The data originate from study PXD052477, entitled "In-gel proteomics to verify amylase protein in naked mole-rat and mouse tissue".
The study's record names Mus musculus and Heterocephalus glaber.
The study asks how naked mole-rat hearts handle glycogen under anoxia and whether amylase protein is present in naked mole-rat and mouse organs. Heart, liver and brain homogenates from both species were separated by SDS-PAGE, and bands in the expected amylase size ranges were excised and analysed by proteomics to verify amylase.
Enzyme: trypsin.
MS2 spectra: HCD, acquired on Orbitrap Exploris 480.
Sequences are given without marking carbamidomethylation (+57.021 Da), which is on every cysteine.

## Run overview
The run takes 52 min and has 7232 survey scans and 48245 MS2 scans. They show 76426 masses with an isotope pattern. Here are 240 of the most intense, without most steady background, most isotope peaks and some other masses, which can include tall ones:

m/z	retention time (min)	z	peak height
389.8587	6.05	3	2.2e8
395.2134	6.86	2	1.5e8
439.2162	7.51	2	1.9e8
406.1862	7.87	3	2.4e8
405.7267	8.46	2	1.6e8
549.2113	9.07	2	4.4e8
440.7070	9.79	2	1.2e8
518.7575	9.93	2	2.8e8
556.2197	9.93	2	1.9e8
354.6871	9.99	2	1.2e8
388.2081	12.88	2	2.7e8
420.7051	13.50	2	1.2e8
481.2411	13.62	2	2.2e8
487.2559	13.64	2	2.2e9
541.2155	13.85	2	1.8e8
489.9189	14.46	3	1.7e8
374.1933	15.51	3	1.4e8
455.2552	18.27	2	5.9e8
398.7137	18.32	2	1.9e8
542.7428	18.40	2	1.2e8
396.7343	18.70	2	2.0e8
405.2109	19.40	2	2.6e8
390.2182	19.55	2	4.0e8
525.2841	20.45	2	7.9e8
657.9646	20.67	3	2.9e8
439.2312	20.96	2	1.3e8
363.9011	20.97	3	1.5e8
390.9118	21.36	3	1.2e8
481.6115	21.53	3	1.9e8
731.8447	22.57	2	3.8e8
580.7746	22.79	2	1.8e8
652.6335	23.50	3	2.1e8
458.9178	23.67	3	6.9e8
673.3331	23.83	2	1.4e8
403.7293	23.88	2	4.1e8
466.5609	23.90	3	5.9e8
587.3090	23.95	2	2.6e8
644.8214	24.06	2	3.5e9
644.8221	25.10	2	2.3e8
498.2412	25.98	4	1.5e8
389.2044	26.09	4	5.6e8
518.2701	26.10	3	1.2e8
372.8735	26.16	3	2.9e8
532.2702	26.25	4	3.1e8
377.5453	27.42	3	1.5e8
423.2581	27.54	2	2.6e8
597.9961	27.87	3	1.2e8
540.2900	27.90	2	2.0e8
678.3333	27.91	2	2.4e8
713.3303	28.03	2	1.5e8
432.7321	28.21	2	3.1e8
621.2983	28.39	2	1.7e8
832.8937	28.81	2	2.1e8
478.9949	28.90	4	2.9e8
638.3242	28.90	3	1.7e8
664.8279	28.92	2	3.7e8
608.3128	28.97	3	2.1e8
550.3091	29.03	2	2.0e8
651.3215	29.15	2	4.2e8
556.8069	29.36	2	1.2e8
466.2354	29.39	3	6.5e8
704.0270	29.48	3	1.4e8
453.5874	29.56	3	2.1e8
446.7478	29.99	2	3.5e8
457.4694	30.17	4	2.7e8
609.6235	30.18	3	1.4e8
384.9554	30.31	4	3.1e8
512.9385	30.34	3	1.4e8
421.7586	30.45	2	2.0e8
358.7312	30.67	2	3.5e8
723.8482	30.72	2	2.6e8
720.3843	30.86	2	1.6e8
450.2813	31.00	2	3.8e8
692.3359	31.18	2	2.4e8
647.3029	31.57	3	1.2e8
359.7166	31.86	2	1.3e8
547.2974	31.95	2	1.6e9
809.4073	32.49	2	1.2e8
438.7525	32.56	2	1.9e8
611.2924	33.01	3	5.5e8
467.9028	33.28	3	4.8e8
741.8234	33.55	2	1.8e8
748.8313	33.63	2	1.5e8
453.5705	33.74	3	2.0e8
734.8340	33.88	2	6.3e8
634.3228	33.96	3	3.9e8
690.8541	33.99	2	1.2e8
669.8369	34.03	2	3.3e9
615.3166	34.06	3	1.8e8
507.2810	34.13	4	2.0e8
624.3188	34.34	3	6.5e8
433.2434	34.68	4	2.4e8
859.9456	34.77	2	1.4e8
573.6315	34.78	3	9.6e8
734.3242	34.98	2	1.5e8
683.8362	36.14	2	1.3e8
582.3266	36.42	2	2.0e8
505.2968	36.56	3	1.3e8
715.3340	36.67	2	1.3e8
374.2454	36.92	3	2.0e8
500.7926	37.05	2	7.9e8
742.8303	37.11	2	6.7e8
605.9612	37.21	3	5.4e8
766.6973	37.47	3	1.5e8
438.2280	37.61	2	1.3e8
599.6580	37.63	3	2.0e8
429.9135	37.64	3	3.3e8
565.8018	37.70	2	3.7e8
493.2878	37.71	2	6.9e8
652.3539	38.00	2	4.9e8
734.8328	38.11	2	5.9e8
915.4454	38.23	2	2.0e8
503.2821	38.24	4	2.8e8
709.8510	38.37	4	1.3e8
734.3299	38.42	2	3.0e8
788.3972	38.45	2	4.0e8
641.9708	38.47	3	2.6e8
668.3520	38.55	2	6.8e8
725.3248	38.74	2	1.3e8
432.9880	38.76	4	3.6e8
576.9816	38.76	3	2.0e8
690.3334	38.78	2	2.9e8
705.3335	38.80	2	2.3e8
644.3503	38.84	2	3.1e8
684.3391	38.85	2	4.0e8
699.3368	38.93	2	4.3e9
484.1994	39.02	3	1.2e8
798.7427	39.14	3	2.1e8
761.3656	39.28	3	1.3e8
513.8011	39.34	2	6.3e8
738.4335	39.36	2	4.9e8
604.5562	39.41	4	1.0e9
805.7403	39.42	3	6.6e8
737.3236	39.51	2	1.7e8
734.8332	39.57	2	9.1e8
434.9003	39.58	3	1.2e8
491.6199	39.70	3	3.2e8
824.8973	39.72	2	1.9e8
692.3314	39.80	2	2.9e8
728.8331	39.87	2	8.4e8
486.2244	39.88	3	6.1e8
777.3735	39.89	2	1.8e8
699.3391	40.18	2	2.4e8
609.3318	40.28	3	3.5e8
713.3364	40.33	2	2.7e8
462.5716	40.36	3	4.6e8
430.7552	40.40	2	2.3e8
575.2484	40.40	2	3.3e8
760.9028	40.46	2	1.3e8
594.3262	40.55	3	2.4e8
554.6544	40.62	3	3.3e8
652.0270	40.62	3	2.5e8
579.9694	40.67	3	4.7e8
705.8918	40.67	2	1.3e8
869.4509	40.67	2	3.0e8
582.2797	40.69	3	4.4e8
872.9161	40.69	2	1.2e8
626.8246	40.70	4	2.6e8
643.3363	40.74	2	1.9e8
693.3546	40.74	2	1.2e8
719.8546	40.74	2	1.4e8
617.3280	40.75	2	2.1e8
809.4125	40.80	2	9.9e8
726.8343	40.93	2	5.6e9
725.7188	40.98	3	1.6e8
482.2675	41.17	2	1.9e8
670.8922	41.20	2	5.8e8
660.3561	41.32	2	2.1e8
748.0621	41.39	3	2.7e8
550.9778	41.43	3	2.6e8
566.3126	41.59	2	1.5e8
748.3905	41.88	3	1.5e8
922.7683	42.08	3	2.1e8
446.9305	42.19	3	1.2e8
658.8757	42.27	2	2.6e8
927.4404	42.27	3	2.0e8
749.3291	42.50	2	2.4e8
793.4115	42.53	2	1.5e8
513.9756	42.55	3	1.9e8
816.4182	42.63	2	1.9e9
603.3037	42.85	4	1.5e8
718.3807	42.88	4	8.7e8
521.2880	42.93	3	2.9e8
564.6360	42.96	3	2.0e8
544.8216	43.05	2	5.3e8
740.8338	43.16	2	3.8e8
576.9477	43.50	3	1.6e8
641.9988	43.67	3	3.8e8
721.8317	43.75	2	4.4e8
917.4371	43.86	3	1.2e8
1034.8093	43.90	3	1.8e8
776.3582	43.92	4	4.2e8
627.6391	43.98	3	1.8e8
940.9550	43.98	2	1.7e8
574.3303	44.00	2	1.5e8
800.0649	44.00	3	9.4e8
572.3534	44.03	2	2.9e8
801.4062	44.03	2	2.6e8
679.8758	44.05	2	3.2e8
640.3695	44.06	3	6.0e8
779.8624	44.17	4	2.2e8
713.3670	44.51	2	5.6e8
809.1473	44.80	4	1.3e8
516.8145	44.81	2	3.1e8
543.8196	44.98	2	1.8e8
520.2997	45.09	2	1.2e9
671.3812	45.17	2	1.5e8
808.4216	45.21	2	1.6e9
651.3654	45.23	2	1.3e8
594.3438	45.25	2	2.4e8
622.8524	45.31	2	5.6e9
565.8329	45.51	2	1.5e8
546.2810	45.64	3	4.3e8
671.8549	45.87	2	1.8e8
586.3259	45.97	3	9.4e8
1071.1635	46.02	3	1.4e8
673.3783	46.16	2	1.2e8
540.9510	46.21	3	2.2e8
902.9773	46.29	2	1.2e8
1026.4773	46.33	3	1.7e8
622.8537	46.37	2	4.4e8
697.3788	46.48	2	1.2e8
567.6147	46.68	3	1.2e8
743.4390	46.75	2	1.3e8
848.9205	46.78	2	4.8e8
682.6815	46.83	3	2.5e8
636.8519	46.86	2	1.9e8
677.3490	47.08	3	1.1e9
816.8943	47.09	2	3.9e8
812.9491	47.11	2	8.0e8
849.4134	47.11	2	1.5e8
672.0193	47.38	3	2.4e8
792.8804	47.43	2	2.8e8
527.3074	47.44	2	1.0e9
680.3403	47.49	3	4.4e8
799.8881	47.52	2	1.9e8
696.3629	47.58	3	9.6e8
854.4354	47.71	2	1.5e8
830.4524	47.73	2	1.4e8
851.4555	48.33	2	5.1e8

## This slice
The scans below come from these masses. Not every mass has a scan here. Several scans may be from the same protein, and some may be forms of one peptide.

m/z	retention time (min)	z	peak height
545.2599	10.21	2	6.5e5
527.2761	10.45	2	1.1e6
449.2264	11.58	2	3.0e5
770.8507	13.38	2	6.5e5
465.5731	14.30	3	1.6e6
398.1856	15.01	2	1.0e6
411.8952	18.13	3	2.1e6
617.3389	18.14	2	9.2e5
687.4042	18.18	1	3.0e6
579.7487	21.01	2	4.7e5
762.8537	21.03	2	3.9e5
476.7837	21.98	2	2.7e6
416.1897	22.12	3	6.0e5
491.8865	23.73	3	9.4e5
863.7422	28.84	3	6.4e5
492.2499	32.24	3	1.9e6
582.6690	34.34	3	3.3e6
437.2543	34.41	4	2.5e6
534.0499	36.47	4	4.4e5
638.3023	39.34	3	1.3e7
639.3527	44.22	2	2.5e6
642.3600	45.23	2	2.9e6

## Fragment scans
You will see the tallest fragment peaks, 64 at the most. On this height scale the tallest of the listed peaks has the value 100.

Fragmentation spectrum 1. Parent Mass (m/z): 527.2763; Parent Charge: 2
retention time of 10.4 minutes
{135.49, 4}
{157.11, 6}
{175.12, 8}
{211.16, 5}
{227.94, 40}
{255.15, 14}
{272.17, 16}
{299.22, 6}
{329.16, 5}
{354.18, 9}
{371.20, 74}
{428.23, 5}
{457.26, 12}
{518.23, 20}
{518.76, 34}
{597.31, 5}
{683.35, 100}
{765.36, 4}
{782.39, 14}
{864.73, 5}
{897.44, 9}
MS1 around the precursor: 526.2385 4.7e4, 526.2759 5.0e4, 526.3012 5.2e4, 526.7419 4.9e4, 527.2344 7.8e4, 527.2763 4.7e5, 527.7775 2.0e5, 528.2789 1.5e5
Assignment: RVDPEANPR
Conf.: high
Peak labels: y1-H2O = 157.11 | y1 = 175.12 | y2-NH3 = 255.15 | y2 = 272.17 | b3-NH3 = 354.18 | b3 = 371.20 | y4 = 457.26 | precursor-NH3++ = 518.76 | b5 = 597.31 | y6 = 683.35 | b7-NH3 = 765.36 | b7 = 782.39 | y8 = 897.44

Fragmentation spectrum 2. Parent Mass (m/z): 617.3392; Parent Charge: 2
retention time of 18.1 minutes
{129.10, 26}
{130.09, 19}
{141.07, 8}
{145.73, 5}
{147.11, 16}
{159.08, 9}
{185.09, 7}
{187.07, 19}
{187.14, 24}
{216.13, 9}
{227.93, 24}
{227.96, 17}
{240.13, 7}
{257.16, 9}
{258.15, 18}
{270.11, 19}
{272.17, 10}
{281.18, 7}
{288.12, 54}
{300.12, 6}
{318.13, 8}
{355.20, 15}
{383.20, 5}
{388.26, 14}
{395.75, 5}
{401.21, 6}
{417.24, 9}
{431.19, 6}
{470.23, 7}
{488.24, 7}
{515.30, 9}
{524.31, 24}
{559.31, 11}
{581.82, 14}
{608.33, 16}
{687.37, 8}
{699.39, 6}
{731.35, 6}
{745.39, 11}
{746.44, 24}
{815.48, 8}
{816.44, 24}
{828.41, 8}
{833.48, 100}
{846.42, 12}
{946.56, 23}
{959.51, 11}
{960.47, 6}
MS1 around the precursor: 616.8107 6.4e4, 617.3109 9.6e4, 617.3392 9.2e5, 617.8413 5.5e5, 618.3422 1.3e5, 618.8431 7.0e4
Assignment: ADTISKTELQK
Conf.: high
Peak labels: y1-H2O = 129.10 | y1-NH3 = 130.09 | y1 = 147.11 | a2 = 159.08 | b2 = 187.07 | internal SK = 216.13 | y2-H2O = 257.16 | y2-NH3 = 258.15 | b3-H2O = 270.11 | b3 = 288.12 | b4-H2O = 383.20 | y3 = 388.26 | b4 = 401.21 | y7++ = 417.24 | b5-H2O = 470.23 | b5 = 488.24 | y9-H2O++ = 515.30 | y9++ = 524.31 | y10++ = 581.82 | precursor-H2O++ = 608.33 | y6 = 746.44 | b8-H2O = 828.41 | y7 = 833.48 | b8 = 846.42 | y8 = 946.56 | b9 = 959.51

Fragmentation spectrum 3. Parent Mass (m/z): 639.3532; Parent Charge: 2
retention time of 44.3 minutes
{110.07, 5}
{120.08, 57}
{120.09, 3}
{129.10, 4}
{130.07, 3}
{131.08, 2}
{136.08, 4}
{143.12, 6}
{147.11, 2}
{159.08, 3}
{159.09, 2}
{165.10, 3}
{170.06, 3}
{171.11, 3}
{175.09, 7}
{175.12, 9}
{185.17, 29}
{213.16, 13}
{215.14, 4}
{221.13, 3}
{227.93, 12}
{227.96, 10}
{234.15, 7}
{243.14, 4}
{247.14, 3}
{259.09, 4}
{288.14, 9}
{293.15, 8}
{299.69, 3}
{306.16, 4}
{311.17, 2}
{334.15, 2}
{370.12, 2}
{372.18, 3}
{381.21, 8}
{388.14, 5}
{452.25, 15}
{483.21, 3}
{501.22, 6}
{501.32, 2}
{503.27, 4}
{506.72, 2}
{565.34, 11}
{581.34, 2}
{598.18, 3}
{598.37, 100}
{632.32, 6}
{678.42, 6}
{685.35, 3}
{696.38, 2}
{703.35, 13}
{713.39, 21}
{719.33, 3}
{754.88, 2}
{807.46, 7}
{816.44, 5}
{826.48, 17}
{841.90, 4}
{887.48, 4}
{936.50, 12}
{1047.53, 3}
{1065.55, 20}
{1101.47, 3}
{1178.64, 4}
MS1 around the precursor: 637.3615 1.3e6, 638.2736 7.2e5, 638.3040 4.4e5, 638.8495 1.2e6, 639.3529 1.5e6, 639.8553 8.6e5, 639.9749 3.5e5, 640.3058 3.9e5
Assignment: VLEEEIIAFSK
Conf.: high
Peak labels: F immonium = 120.08 | y1-H2O = 129.10 | y1 = 147.11 | a2 = 185.17 | b2 = 213.16 | y2 = 234.15 | internal EEE-H2O = 370.12 | internal LEE = 372.18 | y3 = 381.21 | internal EEE = 388.14 | y4 = 452.25 | internal LEEE = 501.22 | y5 = 565.34 | y6 = 678.42 | y7 = 807.46 | y8 = 936.50 | y9-H2O = 1047.53 | y9 = 1065.55 | y10 = 1178.64

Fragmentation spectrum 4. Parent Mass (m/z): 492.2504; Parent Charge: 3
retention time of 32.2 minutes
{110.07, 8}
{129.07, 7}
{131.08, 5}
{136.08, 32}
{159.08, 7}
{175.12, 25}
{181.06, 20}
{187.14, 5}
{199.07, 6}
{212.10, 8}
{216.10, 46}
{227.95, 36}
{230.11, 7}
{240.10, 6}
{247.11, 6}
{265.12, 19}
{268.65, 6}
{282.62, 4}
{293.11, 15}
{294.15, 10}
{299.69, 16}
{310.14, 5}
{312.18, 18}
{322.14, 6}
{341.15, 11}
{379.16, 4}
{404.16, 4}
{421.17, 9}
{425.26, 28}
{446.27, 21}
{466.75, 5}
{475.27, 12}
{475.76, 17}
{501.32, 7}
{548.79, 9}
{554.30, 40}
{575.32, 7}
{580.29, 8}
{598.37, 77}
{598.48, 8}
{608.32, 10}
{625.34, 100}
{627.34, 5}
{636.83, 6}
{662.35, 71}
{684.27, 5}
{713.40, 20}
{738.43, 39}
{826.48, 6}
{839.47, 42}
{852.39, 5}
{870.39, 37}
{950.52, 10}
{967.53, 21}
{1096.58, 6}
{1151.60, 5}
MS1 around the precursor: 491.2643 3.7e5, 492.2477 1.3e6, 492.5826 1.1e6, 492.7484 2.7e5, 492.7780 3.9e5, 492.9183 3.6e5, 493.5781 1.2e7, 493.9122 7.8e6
Assignment: SQYEQTLAELHR
Conf.: high
Peak labels: H immonium = 110.07 | Y immonium = 136.08 | y1 = 175.12 | b2-NH3 = 199.07 | internal QT-H2O = 212.10 | b2 = 216.10 | internal QT = 230.11 | internal YE-CO = 265.12 | y4-H2O++ = 268.65 | internal YE = 293.11 | y2 = 312.18 | b3 = 379.16 | internal QYE = 421.17 | y3 = 425.26 | y8-H2O++ = 475.27 | y8-NH3++ = 475.76 | y9++ = 548.79 | y4 = 554.30 | y5-NH3 = 608.32 | y5 = 625.34 | y6 = 738.43 | y7 = 839.47 | y8-NH3 = 950.52 | y8 = 967.53 | y9 = 1096.58

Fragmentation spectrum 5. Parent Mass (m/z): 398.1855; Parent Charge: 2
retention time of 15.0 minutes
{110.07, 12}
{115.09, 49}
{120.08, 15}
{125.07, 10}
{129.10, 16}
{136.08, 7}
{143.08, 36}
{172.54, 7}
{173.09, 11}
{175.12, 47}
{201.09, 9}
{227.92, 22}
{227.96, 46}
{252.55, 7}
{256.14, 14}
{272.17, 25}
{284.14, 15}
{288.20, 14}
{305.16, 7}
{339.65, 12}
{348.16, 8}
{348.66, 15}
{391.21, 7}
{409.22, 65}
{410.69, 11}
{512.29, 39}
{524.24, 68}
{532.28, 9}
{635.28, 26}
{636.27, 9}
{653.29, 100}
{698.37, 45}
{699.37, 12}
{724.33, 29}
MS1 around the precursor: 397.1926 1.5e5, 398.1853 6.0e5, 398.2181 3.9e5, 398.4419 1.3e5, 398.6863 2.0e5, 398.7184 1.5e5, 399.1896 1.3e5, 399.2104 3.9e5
Assignment: AAEDSFR
Conf.: high
Peak labels: a2 = 115.09 | F immonium = 120.08 | b2-H2O = 125.07 | b2 = 143.08 | internal AE-CO = 173.09 | y1 = 175.12 | internal AE = 201.09 | y2-NH3 = 305.16 | y3-H2O = 391.21 | y3 = 409.22 | y4 = 524.24 | y5-H2O = 635.28 | y5 = 653.29 | y6 = 724.33

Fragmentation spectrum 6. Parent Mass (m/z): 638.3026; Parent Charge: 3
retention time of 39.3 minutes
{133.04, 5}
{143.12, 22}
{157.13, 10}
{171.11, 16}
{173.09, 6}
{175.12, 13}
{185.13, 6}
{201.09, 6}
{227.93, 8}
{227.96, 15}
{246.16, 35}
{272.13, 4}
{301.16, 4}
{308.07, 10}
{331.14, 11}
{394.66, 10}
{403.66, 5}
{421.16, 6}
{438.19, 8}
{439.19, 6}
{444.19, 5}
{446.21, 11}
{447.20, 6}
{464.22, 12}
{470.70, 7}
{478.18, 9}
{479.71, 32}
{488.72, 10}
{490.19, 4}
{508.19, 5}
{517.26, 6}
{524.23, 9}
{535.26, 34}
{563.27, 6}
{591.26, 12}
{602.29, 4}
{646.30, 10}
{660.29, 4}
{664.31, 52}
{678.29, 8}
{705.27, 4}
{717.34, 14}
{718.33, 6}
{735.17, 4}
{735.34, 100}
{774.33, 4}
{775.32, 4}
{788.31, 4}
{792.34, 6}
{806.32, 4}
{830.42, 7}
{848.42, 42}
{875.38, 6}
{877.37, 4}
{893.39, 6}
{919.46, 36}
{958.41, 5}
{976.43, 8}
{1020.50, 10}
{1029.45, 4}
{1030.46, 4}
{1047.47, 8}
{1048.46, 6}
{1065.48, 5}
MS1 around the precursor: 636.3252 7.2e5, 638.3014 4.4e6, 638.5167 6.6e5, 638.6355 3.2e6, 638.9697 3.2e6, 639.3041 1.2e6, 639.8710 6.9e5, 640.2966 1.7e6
Assignment: unidentified

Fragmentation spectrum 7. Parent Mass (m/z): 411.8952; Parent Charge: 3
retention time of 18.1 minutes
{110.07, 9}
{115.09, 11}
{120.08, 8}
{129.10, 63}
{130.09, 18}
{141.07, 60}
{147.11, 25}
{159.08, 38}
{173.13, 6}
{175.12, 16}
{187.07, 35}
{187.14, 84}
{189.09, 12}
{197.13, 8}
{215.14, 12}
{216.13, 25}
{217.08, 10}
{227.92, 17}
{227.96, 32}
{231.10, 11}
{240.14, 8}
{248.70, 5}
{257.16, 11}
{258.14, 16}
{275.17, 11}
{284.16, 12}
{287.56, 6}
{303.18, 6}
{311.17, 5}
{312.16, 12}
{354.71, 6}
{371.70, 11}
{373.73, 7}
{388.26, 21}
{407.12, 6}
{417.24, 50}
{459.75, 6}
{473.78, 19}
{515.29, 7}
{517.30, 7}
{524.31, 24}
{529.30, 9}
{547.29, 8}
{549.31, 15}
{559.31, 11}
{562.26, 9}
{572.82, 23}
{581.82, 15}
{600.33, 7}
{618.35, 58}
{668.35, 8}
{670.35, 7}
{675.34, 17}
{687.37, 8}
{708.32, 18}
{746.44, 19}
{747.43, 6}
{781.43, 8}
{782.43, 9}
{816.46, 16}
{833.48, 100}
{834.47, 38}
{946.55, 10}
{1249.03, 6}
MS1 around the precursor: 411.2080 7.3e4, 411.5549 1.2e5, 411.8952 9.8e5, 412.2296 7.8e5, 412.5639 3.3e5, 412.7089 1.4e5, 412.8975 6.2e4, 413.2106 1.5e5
The same neutral mass as scan 2, at another charge and at about the same time. Recurring here: scan 2's y1, y3, y6, y7, y7++, y8, y9++ and y10++.
Assignment: ADTISKTELQK
Conf.: high
Peak labels: y1-H2O = 129.10 | y1-NH3 = 130.09 | y1 = 147.11 | a2 = 159.08 | b2 = 187.07 | internal TI-CO = 187.14 | internal DT-CO = 189.09 | internal TI-H2O = 197.13 | internal TI = 215.14 | internal SK = 216.13 | internal DT = 217.08 | internal TE = 231.10 | y2-H2O = 257.16 | y2-NH3 = 258.14 | y2 = 275.17 | y6++ = 373.73 | y3 = 388.26 | y7++ = 417.24 | y8++ = 473.78 | y9-H2O++ = 515.29 | y4 = 517.30 | y9++ = 524.31 | y10-H2O++ = 572.82 | y10++ = 581.82 | y5-H2O = 600.33 | y5 = 618.35 | y6 = 746.44 | y7-NH3 = 816.46 | y7 = 833.48 | y8 = 946.55

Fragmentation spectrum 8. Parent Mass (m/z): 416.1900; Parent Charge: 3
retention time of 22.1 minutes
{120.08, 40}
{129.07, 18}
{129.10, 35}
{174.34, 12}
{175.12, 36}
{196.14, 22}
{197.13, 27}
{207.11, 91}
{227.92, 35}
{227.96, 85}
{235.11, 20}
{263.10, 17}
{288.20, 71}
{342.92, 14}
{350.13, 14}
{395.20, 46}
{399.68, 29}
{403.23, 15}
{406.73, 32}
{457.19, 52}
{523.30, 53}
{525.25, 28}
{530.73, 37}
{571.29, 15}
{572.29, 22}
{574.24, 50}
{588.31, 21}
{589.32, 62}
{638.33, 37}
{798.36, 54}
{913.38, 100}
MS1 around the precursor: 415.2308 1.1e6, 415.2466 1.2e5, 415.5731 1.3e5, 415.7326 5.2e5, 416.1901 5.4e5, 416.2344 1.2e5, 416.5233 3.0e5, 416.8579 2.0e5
Assignment: VSFDCDKGYR
Conf.: high
Peak labels: F immonium = 120.08 | y1 = 175.12 | internal SF-CO = 207.11 | internal SF = 235.11 | internal FD = 263.10 | internal SFD = 350.13 | y3 = 395.20 | y6++ = 399.68 | y7++ = 457.19 | y4 = 523.30 | y8++ = 530.73 | y9++ = 574.24 | y5 = 638.33 | y6 = 798.36 | y7 = 913.38

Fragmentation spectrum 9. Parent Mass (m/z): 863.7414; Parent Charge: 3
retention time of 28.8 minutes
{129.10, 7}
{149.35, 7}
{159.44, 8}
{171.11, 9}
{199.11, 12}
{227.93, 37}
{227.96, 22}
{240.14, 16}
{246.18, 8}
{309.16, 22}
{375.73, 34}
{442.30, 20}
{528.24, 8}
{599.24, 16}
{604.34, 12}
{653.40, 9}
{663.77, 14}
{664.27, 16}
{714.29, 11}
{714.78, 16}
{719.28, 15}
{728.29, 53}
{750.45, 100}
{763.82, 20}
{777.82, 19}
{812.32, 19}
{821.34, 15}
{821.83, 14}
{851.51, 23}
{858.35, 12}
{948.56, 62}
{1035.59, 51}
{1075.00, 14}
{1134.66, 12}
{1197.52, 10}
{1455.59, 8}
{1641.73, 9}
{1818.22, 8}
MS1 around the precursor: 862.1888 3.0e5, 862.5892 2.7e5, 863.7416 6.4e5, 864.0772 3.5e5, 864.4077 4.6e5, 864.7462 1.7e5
Assignment: (-17.03)-QKSNSQSDSHDEEVSPTPPNPVVK
Conf.: high
Peak labels: internal PT-CO = 171.11 | internal PT = 199.11 | b2 = 240.14 | y2 = 246.18 | b3-H2O = 309.16 | y7++ = 375.73 | y4 = 442.30 | b5 = 528.24 | b11++ = 599.24 | internal PPNPVV = 604.34 | y6 = 653.40 | b12++ = 663.77 | b12++ 13C = 664.27 | b13-H2O++ = 719.28 | b13++ = 728.29 | y7 = 750.45 | b14++ = 777.82 | b15-H2O++ = 812.32 | b15++ = 821.34 | y8 = 851.51 | y9 = 948.56 | y10 = 1035.59 | y11 = 1134.66 | b13 = 1455.59

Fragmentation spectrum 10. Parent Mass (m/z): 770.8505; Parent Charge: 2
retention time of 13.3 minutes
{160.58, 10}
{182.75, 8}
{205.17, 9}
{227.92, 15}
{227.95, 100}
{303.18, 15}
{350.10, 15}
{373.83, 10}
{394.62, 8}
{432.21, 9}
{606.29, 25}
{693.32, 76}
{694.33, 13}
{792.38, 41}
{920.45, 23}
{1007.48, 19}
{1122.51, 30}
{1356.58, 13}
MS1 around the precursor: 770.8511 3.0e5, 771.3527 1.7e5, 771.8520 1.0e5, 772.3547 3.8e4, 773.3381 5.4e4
Assignment: IASM(+15.99)DSQVSSSEQR
Conf.: high
Peak labels: y2 = 303.18 | internal SM(+15.99)D = 350.10 | y3 = 432.21 | y5 = 606.29 | y6 = 693.32 | y7 = 792.38 | y8 = 920.45 | y9 = 1007.48 | y10 = 1122.51 | y12 = 1356.58

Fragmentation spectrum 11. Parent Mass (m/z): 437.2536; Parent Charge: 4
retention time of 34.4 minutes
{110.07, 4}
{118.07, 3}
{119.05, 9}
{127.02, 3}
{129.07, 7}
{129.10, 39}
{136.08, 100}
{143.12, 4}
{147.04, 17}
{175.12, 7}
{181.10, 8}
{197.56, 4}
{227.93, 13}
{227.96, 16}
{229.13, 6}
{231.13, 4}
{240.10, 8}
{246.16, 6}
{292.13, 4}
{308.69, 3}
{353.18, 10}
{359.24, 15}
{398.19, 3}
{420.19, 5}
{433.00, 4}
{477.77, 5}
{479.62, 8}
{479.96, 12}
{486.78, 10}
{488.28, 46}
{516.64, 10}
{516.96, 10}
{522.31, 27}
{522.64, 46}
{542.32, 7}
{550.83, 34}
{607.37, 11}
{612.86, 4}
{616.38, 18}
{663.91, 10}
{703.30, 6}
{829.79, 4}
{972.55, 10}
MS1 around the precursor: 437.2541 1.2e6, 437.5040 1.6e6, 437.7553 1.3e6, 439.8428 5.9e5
Assignment: YQQLIKENLKEIAR
Conf.: high
Peak labels: Y immonium = 136.08 | y1 = 175.12 | y2-NH3 = 229.13 | y2 = 246.16 | b2 = 292.13 | y5++ = 308.69 | y3 = 359.24 | b3 = 420.19 | precursor-NH3++++ = 433.00 | y8-H2O++ = 477.77 | y8++ = 486.78 | y4 = 488.28 | y9-NH3++ = 542.32 | y9++ = 550.83 | y10++ = 607.37 | y5 = 616.38 | y11++ = 663.91 | y8 = 972.55

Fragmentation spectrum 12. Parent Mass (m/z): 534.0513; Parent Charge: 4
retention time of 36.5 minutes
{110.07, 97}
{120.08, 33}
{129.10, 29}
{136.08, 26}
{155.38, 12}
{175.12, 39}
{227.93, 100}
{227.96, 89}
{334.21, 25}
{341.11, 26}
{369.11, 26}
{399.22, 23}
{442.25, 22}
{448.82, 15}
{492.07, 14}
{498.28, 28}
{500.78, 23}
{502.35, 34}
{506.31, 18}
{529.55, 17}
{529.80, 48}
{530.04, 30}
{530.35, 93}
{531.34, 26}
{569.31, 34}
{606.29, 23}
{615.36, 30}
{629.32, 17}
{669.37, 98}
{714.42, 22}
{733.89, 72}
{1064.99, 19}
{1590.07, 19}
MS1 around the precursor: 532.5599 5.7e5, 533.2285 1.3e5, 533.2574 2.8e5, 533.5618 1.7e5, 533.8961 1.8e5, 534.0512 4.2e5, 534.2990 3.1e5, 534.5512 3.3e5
Assignment: RLFLHESIHNEVVDRLR
Conf.: fairly high
Peak labels: H immonium = 110.07 | F immonium = 120.08 | y1 = 175.12 | b5++ = 334.21 | b7++ = 442.25 | y8++ = 500.78 | a4 = 502.35 | precursor-H2O++++ = 529.55 | precursor-NH3++++ = 529.80 | b4 = 530.35 | y9++ = 569.31 | y11++ = 669.37 | y12++ = 733.89

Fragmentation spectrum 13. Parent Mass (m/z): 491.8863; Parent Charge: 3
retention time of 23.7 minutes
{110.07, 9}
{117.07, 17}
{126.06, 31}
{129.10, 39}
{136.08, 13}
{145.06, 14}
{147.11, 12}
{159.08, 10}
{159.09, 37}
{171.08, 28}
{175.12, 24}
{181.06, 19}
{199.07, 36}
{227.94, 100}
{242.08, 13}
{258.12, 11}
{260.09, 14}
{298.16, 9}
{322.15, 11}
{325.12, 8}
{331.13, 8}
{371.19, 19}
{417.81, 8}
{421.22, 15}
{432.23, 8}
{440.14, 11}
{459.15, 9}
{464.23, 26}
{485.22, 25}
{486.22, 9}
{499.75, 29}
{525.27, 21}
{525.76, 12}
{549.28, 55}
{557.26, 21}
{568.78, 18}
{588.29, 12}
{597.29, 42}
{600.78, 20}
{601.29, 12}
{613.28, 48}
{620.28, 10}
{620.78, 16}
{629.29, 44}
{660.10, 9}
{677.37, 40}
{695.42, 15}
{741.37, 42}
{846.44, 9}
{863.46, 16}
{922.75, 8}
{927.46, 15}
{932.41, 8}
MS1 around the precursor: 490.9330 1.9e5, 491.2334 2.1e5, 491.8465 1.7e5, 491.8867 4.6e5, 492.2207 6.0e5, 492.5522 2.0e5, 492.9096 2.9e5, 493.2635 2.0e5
Assignment: ESGSDAWKQYM(+15.99)R
Conf.: high
Peak labels: Y immonium = 136.08 | W immonium = 159.09 | y1 = 175.12 | b2-H2O = 199.07 | internal GSD-H2O = 242.08 | internal GSD = 260.09 | y2 = 322.15 | y5++ = 371.19 | y3-CH4SO = 421.22 | y6-CH4SO++ = 432.23 | y6++ = 464.23 | y3 = 485.22 | precursor-NH3+++ = 486.22 | y7++ = 499.75 | y4-CH4SO = 549.28 | y8++ = 557.26 | y9-CH4SO++ = 568.78 | y10-CH4SO++ = 597.29 | y9++ = 600.78 | y4 = 613.28 | y10-H2O++ = 620.28 | y10-NH3++ = 620.78 | y10++ = 629.29 | y5 = 741.37 | y6-CH4SO = 863.46 | y6 = 927.46

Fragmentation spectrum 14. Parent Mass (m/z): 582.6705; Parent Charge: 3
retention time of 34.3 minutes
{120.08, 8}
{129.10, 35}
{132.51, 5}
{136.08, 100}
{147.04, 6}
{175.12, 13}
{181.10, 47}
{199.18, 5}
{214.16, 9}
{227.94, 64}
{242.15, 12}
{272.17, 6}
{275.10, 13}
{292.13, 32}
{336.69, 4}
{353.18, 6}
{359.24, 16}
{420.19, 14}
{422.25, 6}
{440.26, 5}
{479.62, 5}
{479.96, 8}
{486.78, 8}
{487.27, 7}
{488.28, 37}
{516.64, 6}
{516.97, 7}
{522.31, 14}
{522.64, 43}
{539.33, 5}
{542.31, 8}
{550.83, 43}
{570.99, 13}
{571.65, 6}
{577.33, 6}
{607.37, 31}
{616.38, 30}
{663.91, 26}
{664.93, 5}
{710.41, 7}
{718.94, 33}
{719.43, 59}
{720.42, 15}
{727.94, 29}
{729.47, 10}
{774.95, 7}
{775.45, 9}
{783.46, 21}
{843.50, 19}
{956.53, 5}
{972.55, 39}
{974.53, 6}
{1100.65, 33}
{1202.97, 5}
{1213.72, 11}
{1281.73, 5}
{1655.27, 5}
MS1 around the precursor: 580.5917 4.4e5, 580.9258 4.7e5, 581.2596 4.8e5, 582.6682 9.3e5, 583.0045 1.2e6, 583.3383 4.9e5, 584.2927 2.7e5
Same neutral mass as scan 11, at another charge and at about the same time. Shared peaks include that scan's y3, y4, y5, y8, y8++, y9++, y10++ and y11++.
Assignment: YQQLIKENLKEIAR
Conf.: high
Peak labels: Y immonium = 136.08 | y1 = 175.12 | internal QL-CO = 214.16 | internal QL = 242.15 | b2-NH3 = 275.10 | b2 = 292.13 | y3 = 359.24 | b3 = 420.19 | y7++ = 422.25 | y8++ = 486.78 | y4 = 488.28 | y9-NH3++ = 542.31 | y9++ = 550.83 | y10++ = 607.37 | y5 = 616.38 | y11++ = 663.91 | y12-H2O++ = 718.94 | y12-NH3++ = 719.43 | y12++ = 727.94 | y6 = 729.47 | y13-NH3++ = 783.46 | y7 = 843.50 | y8 = 972.55 | y9 = 1100.65 | y10 = 1213.72

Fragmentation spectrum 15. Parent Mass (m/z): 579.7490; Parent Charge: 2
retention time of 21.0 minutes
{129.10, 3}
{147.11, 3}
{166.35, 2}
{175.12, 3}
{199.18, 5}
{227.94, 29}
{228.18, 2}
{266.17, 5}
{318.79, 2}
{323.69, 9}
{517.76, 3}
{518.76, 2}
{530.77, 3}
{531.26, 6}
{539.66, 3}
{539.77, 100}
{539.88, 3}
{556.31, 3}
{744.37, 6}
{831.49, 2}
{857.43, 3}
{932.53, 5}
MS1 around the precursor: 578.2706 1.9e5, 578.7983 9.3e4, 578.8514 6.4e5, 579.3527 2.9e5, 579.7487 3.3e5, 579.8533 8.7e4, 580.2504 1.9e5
Assignment: none found

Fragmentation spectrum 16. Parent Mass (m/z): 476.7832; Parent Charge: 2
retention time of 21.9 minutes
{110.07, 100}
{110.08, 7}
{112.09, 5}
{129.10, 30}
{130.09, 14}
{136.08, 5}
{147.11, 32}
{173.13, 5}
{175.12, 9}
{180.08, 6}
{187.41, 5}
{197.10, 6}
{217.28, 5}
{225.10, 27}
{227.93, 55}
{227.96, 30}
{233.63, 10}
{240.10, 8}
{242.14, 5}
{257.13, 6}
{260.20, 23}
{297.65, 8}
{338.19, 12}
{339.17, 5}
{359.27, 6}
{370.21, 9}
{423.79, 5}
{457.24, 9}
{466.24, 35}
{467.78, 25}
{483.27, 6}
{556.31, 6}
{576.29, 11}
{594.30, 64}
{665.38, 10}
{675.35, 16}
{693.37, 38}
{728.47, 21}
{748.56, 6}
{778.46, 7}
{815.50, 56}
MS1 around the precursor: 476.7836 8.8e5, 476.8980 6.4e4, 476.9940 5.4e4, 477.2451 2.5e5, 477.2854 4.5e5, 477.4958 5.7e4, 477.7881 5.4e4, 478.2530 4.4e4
Assignment: HSIQQVLK
Conf.: high
Peak labels: H immonium = 110.07 | y1-H2O = 129.10 | y1-NH3 = 130.09 | y1 = 147.11 | a2 = 197.10 | b2 = 225.10 | b4++ = 233.63 | internal QQ = 257.13 | y2 = 260.20 | b5++ = 297.65 | b3 = 338.19 | y3 = 359.27 | internal SIQQ = 457.24 | b4 = 466.24 | precursor-H2O++ = 467.78 | b5-H2O = 576.29 | b5 = 594.30 | a6 = 665.38 | b6-H2O = 675.35 | b6 = 693.37 | y6 = 728.47 | y7 = 815.50

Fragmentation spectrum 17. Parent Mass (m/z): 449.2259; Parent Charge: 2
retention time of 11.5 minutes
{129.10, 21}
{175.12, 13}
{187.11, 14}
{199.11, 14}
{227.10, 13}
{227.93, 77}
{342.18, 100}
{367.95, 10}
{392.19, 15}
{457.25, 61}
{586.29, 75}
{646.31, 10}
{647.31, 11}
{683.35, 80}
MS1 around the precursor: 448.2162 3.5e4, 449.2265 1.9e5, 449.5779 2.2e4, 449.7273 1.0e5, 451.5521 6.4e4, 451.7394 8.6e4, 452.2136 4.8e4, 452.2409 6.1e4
Compared with scan 1, this peptide measures about 156.10 Da lighter. The peaks in common include that scan's y1, y4 and y6.
Assignment: VDPEANPR
Conf.: fairly high
Peak labels: y1 = 175.12 | a2 = 187.11 | internal PE-CO = 199.11 | internal PE = 227.10 | y6++ = 342.18 | y4 = 457.25 | y5 = 586.29 | y6 = 683.35

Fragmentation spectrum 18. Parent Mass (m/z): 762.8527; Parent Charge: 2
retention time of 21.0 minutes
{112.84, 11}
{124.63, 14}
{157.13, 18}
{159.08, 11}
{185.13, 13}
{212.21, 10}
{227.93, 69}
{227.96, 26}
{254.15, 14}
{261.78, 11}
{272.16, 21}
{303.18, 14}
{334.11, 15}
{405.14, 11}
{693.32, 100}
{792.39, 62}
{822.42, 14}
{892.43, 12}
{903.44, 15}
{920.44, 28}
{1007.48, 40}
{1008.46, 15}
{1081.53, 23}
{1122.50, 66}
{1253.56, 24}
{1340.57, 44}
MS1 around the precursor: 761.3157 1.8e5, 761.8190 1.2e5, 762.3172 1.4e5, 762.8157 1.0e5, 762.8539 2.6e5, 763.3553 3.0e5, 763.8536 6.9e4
Against scan 10, the neutral mass is about 16.00 Da lighter. The peaks in common include that scan's y2, y6, y7, y8, y9 and y10. Moved by the same mass: scan 10's y12 to 1340.57.
Assignment: IASMDSQVSSSEQR
Conf.: high
Peak labels: a2 = 157.13 | internal AS = 159.08 | b2 = 185.13 | b3-H2O = 254.15 | b3 = 272.16 | y2 = 303.18 | internal SMD = 334.11 | y6 = 693.32 | y7 = 792.39 | y8 = 920.44 | y9 = 1007.48 | y10 = 1122.50 | y12 = 1340.57

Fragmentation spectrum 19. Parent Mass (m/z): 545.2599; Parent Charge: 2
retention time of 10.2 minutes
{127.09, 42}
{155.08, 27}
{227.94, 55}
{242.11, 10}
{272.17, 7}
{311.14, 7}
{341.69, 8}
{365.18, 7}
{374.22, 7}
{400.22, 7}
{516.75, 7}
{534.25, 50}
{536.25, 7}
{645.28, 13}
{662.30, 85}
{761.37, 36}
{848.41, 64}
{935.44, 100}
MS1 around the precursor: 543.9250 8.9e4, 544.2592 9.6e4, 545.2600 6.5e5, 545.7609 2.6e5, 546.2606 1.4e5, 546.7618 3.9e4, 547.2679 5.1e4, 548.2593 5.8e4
Assignment: GPSSVQCQAR
Conf.: high
Peak labels: a2 = 127.09 | b2 = 155.08 | b3 = 242.11 | b4-H2O = 311.14 | y3 = 374.22 | y9++ = 516.75 | y4 = 534.25 | precursor-H2O++ = 536.25 | y5-NH3 = 645.28 | y5 = 662.30 | y6 = 761.37 | y7 = 848.41 | y8 = 935.44

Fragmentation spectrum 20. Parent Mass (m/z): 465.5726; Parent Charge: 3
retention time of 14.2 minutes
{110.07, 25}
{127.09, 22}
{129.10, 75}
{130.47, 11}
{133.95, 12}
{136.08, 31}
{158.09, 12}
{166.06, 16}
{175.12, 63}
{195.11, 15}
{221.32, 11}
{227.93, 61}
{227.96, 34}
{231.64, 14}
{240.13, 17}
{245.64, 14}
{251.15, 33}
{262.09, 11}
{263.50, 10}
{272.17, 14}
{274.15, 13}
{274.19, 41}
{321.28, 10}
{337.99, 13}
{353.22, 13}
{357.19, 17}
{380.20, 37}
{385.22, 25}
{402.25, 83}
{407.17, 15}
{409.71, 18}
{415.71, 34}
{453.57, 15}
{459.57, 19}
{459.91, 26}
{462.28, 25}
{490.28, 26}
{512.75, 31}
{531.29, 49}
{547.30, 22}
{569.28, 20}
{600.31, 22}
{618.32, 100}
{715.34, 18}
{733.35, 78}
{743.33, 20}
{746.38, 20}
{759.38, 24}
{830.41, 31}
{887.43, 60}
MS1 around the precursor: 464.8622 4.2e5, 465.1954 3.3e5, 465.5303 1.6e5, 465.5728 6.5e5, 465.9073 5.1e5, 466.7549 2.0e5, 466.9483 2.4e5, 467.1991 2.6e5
Assignment: EKLHGPDSEQVR
Conf.: high
Peak labels: H immonium = 110.07 | y1-NH3 = 158.09 | y1 = 175.12 | b2-H2O = 240.13 | b4-H2O++ = 245.64 | internal LH = 251.15 | b5-H2O++ = 274.15 | y2 = 274.19 | b3-H2O = 353.22 | b7-H2O++ = 380.20 | y3-NH3 = 385.22 | y3 = 402.25 | internal HGPD = 407.17 | y7++ = 415.71 | precursor-H2O+++ = 459.57 | precursor-NH3+++ = 459.91 | b4-H2O = 490.28 | y9++ = 512.75 | y4 = 531.29 | b5-H2O = 547.30 | y10++ = 569.28 | y5-H2O = 600.31 | y5 = 618.32 | y6-H2O = 715.34 | y6 = 733.35 | b7-H2O = 759.38 | y7 = 830.41 | y8 = 887.43

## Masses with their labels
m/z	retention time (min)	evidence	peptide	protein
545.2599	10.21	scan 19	GPSSVQCQAR	Complement component receptor 1-like protein (G5BP08)
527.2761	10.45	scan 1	RVDPEANPR	Cd14
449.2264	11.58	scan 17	VDPEANPR	Cd14
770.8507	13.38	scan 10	IASM(+15.99)DSQVSSSEQR	SEPT10
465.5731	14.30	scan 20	EKLHGPDSEQVR	Protein kinase C and casein kinase substrate in neurons protein 3 (G5BPC1)
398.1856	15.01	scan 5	AAEDSFR	Protein kinase C and casein kinase substrate in neurons protein 3 (G5BPC1)
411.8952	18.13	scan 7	ADTISKTELQK	SEPT10
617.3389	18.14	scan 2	ADTISKTELQK	SEPT10
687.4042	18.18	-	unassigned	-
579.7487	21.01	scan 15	unassigned	-
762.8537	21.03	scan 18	IASMDSQVSSSEQR	SEPT10
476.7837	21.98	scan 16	HSIQQVLK	PRKAR1B
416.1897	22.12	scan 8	VSFDCDKGYR	Complement component receptor 1-like protein (G5BP08)
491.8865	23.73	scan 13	ESGSDAWKQYM(+15.99)R	Aldh7a1
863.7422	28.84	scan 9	(-17.03)-QKSNSQSDSHDEEVSPTPPNPVVK	PRKAR1B
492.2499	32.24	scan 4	SQYEQTLAELHR	Protein kinase C and casein kinase substrate in neurons protein 3 (G5BPC1)
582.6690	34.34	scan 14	YQQLIKENLKEIAR	Aldh6a1
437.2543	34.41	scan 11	YQQLIKENLKEIAR	Aldh6a1
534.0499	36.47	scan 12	RLFLHESIHNEVVDRLR	Aldh7a1
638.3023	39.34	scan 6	unassigned	-
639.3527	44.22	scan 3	VLEEEIIAFSK	SEPT10
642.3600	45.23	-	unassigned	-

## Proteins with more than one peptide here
- Scans 1 and 17: 2 peptides of Monocyte differentiation antigen CD14 (Cd14, G5AR59, Heterocephalus glaber). These scans cover residues 77-85 of its 383 residues.
- Scans 2, 3, 7, 10 and 18: 3 peptides of Septin (SEPT10, A0A0P6IYK5, Heterocephalus glaber). These scans cover residues 20-33, 210-220 and 412-422 of its 454 residues.
- Scans 4, 5 and 20: 3 peptides of Protein kinase C and casein kinase substrate in neurons protein 3 (GW7_11252, G5BPC1, Heterocephalus glaber). These scans cover residues 100-111, 131-137 and 204-215 of its 429 residues.
- Scans 8 and 19: 2 peptides of Complement component receptor 1-like protein (GW7_07550, G5BP08, Heterocephalus glaber). These scans cover residues 1262-1271 and 1311-1320 of its 2530 residues.
- Scans 9 and 16: 2 peptides of cAMP-dependent protein kinase type I-beta regulatory subunit (PRKAR1B, A0A0P6JFX6, Heterocephalus glaber). These scans cover residues 25-32 and 69-92 of its 381 residues.
- Scans 12 and 13: 2 peptides of Alpha-aminoadipic semialdehyde dehydrogenase (Aldh7a1, Q9DBF1, Mus musculus). These scans cover residues 335-351 and 507-518 of its 539 residues.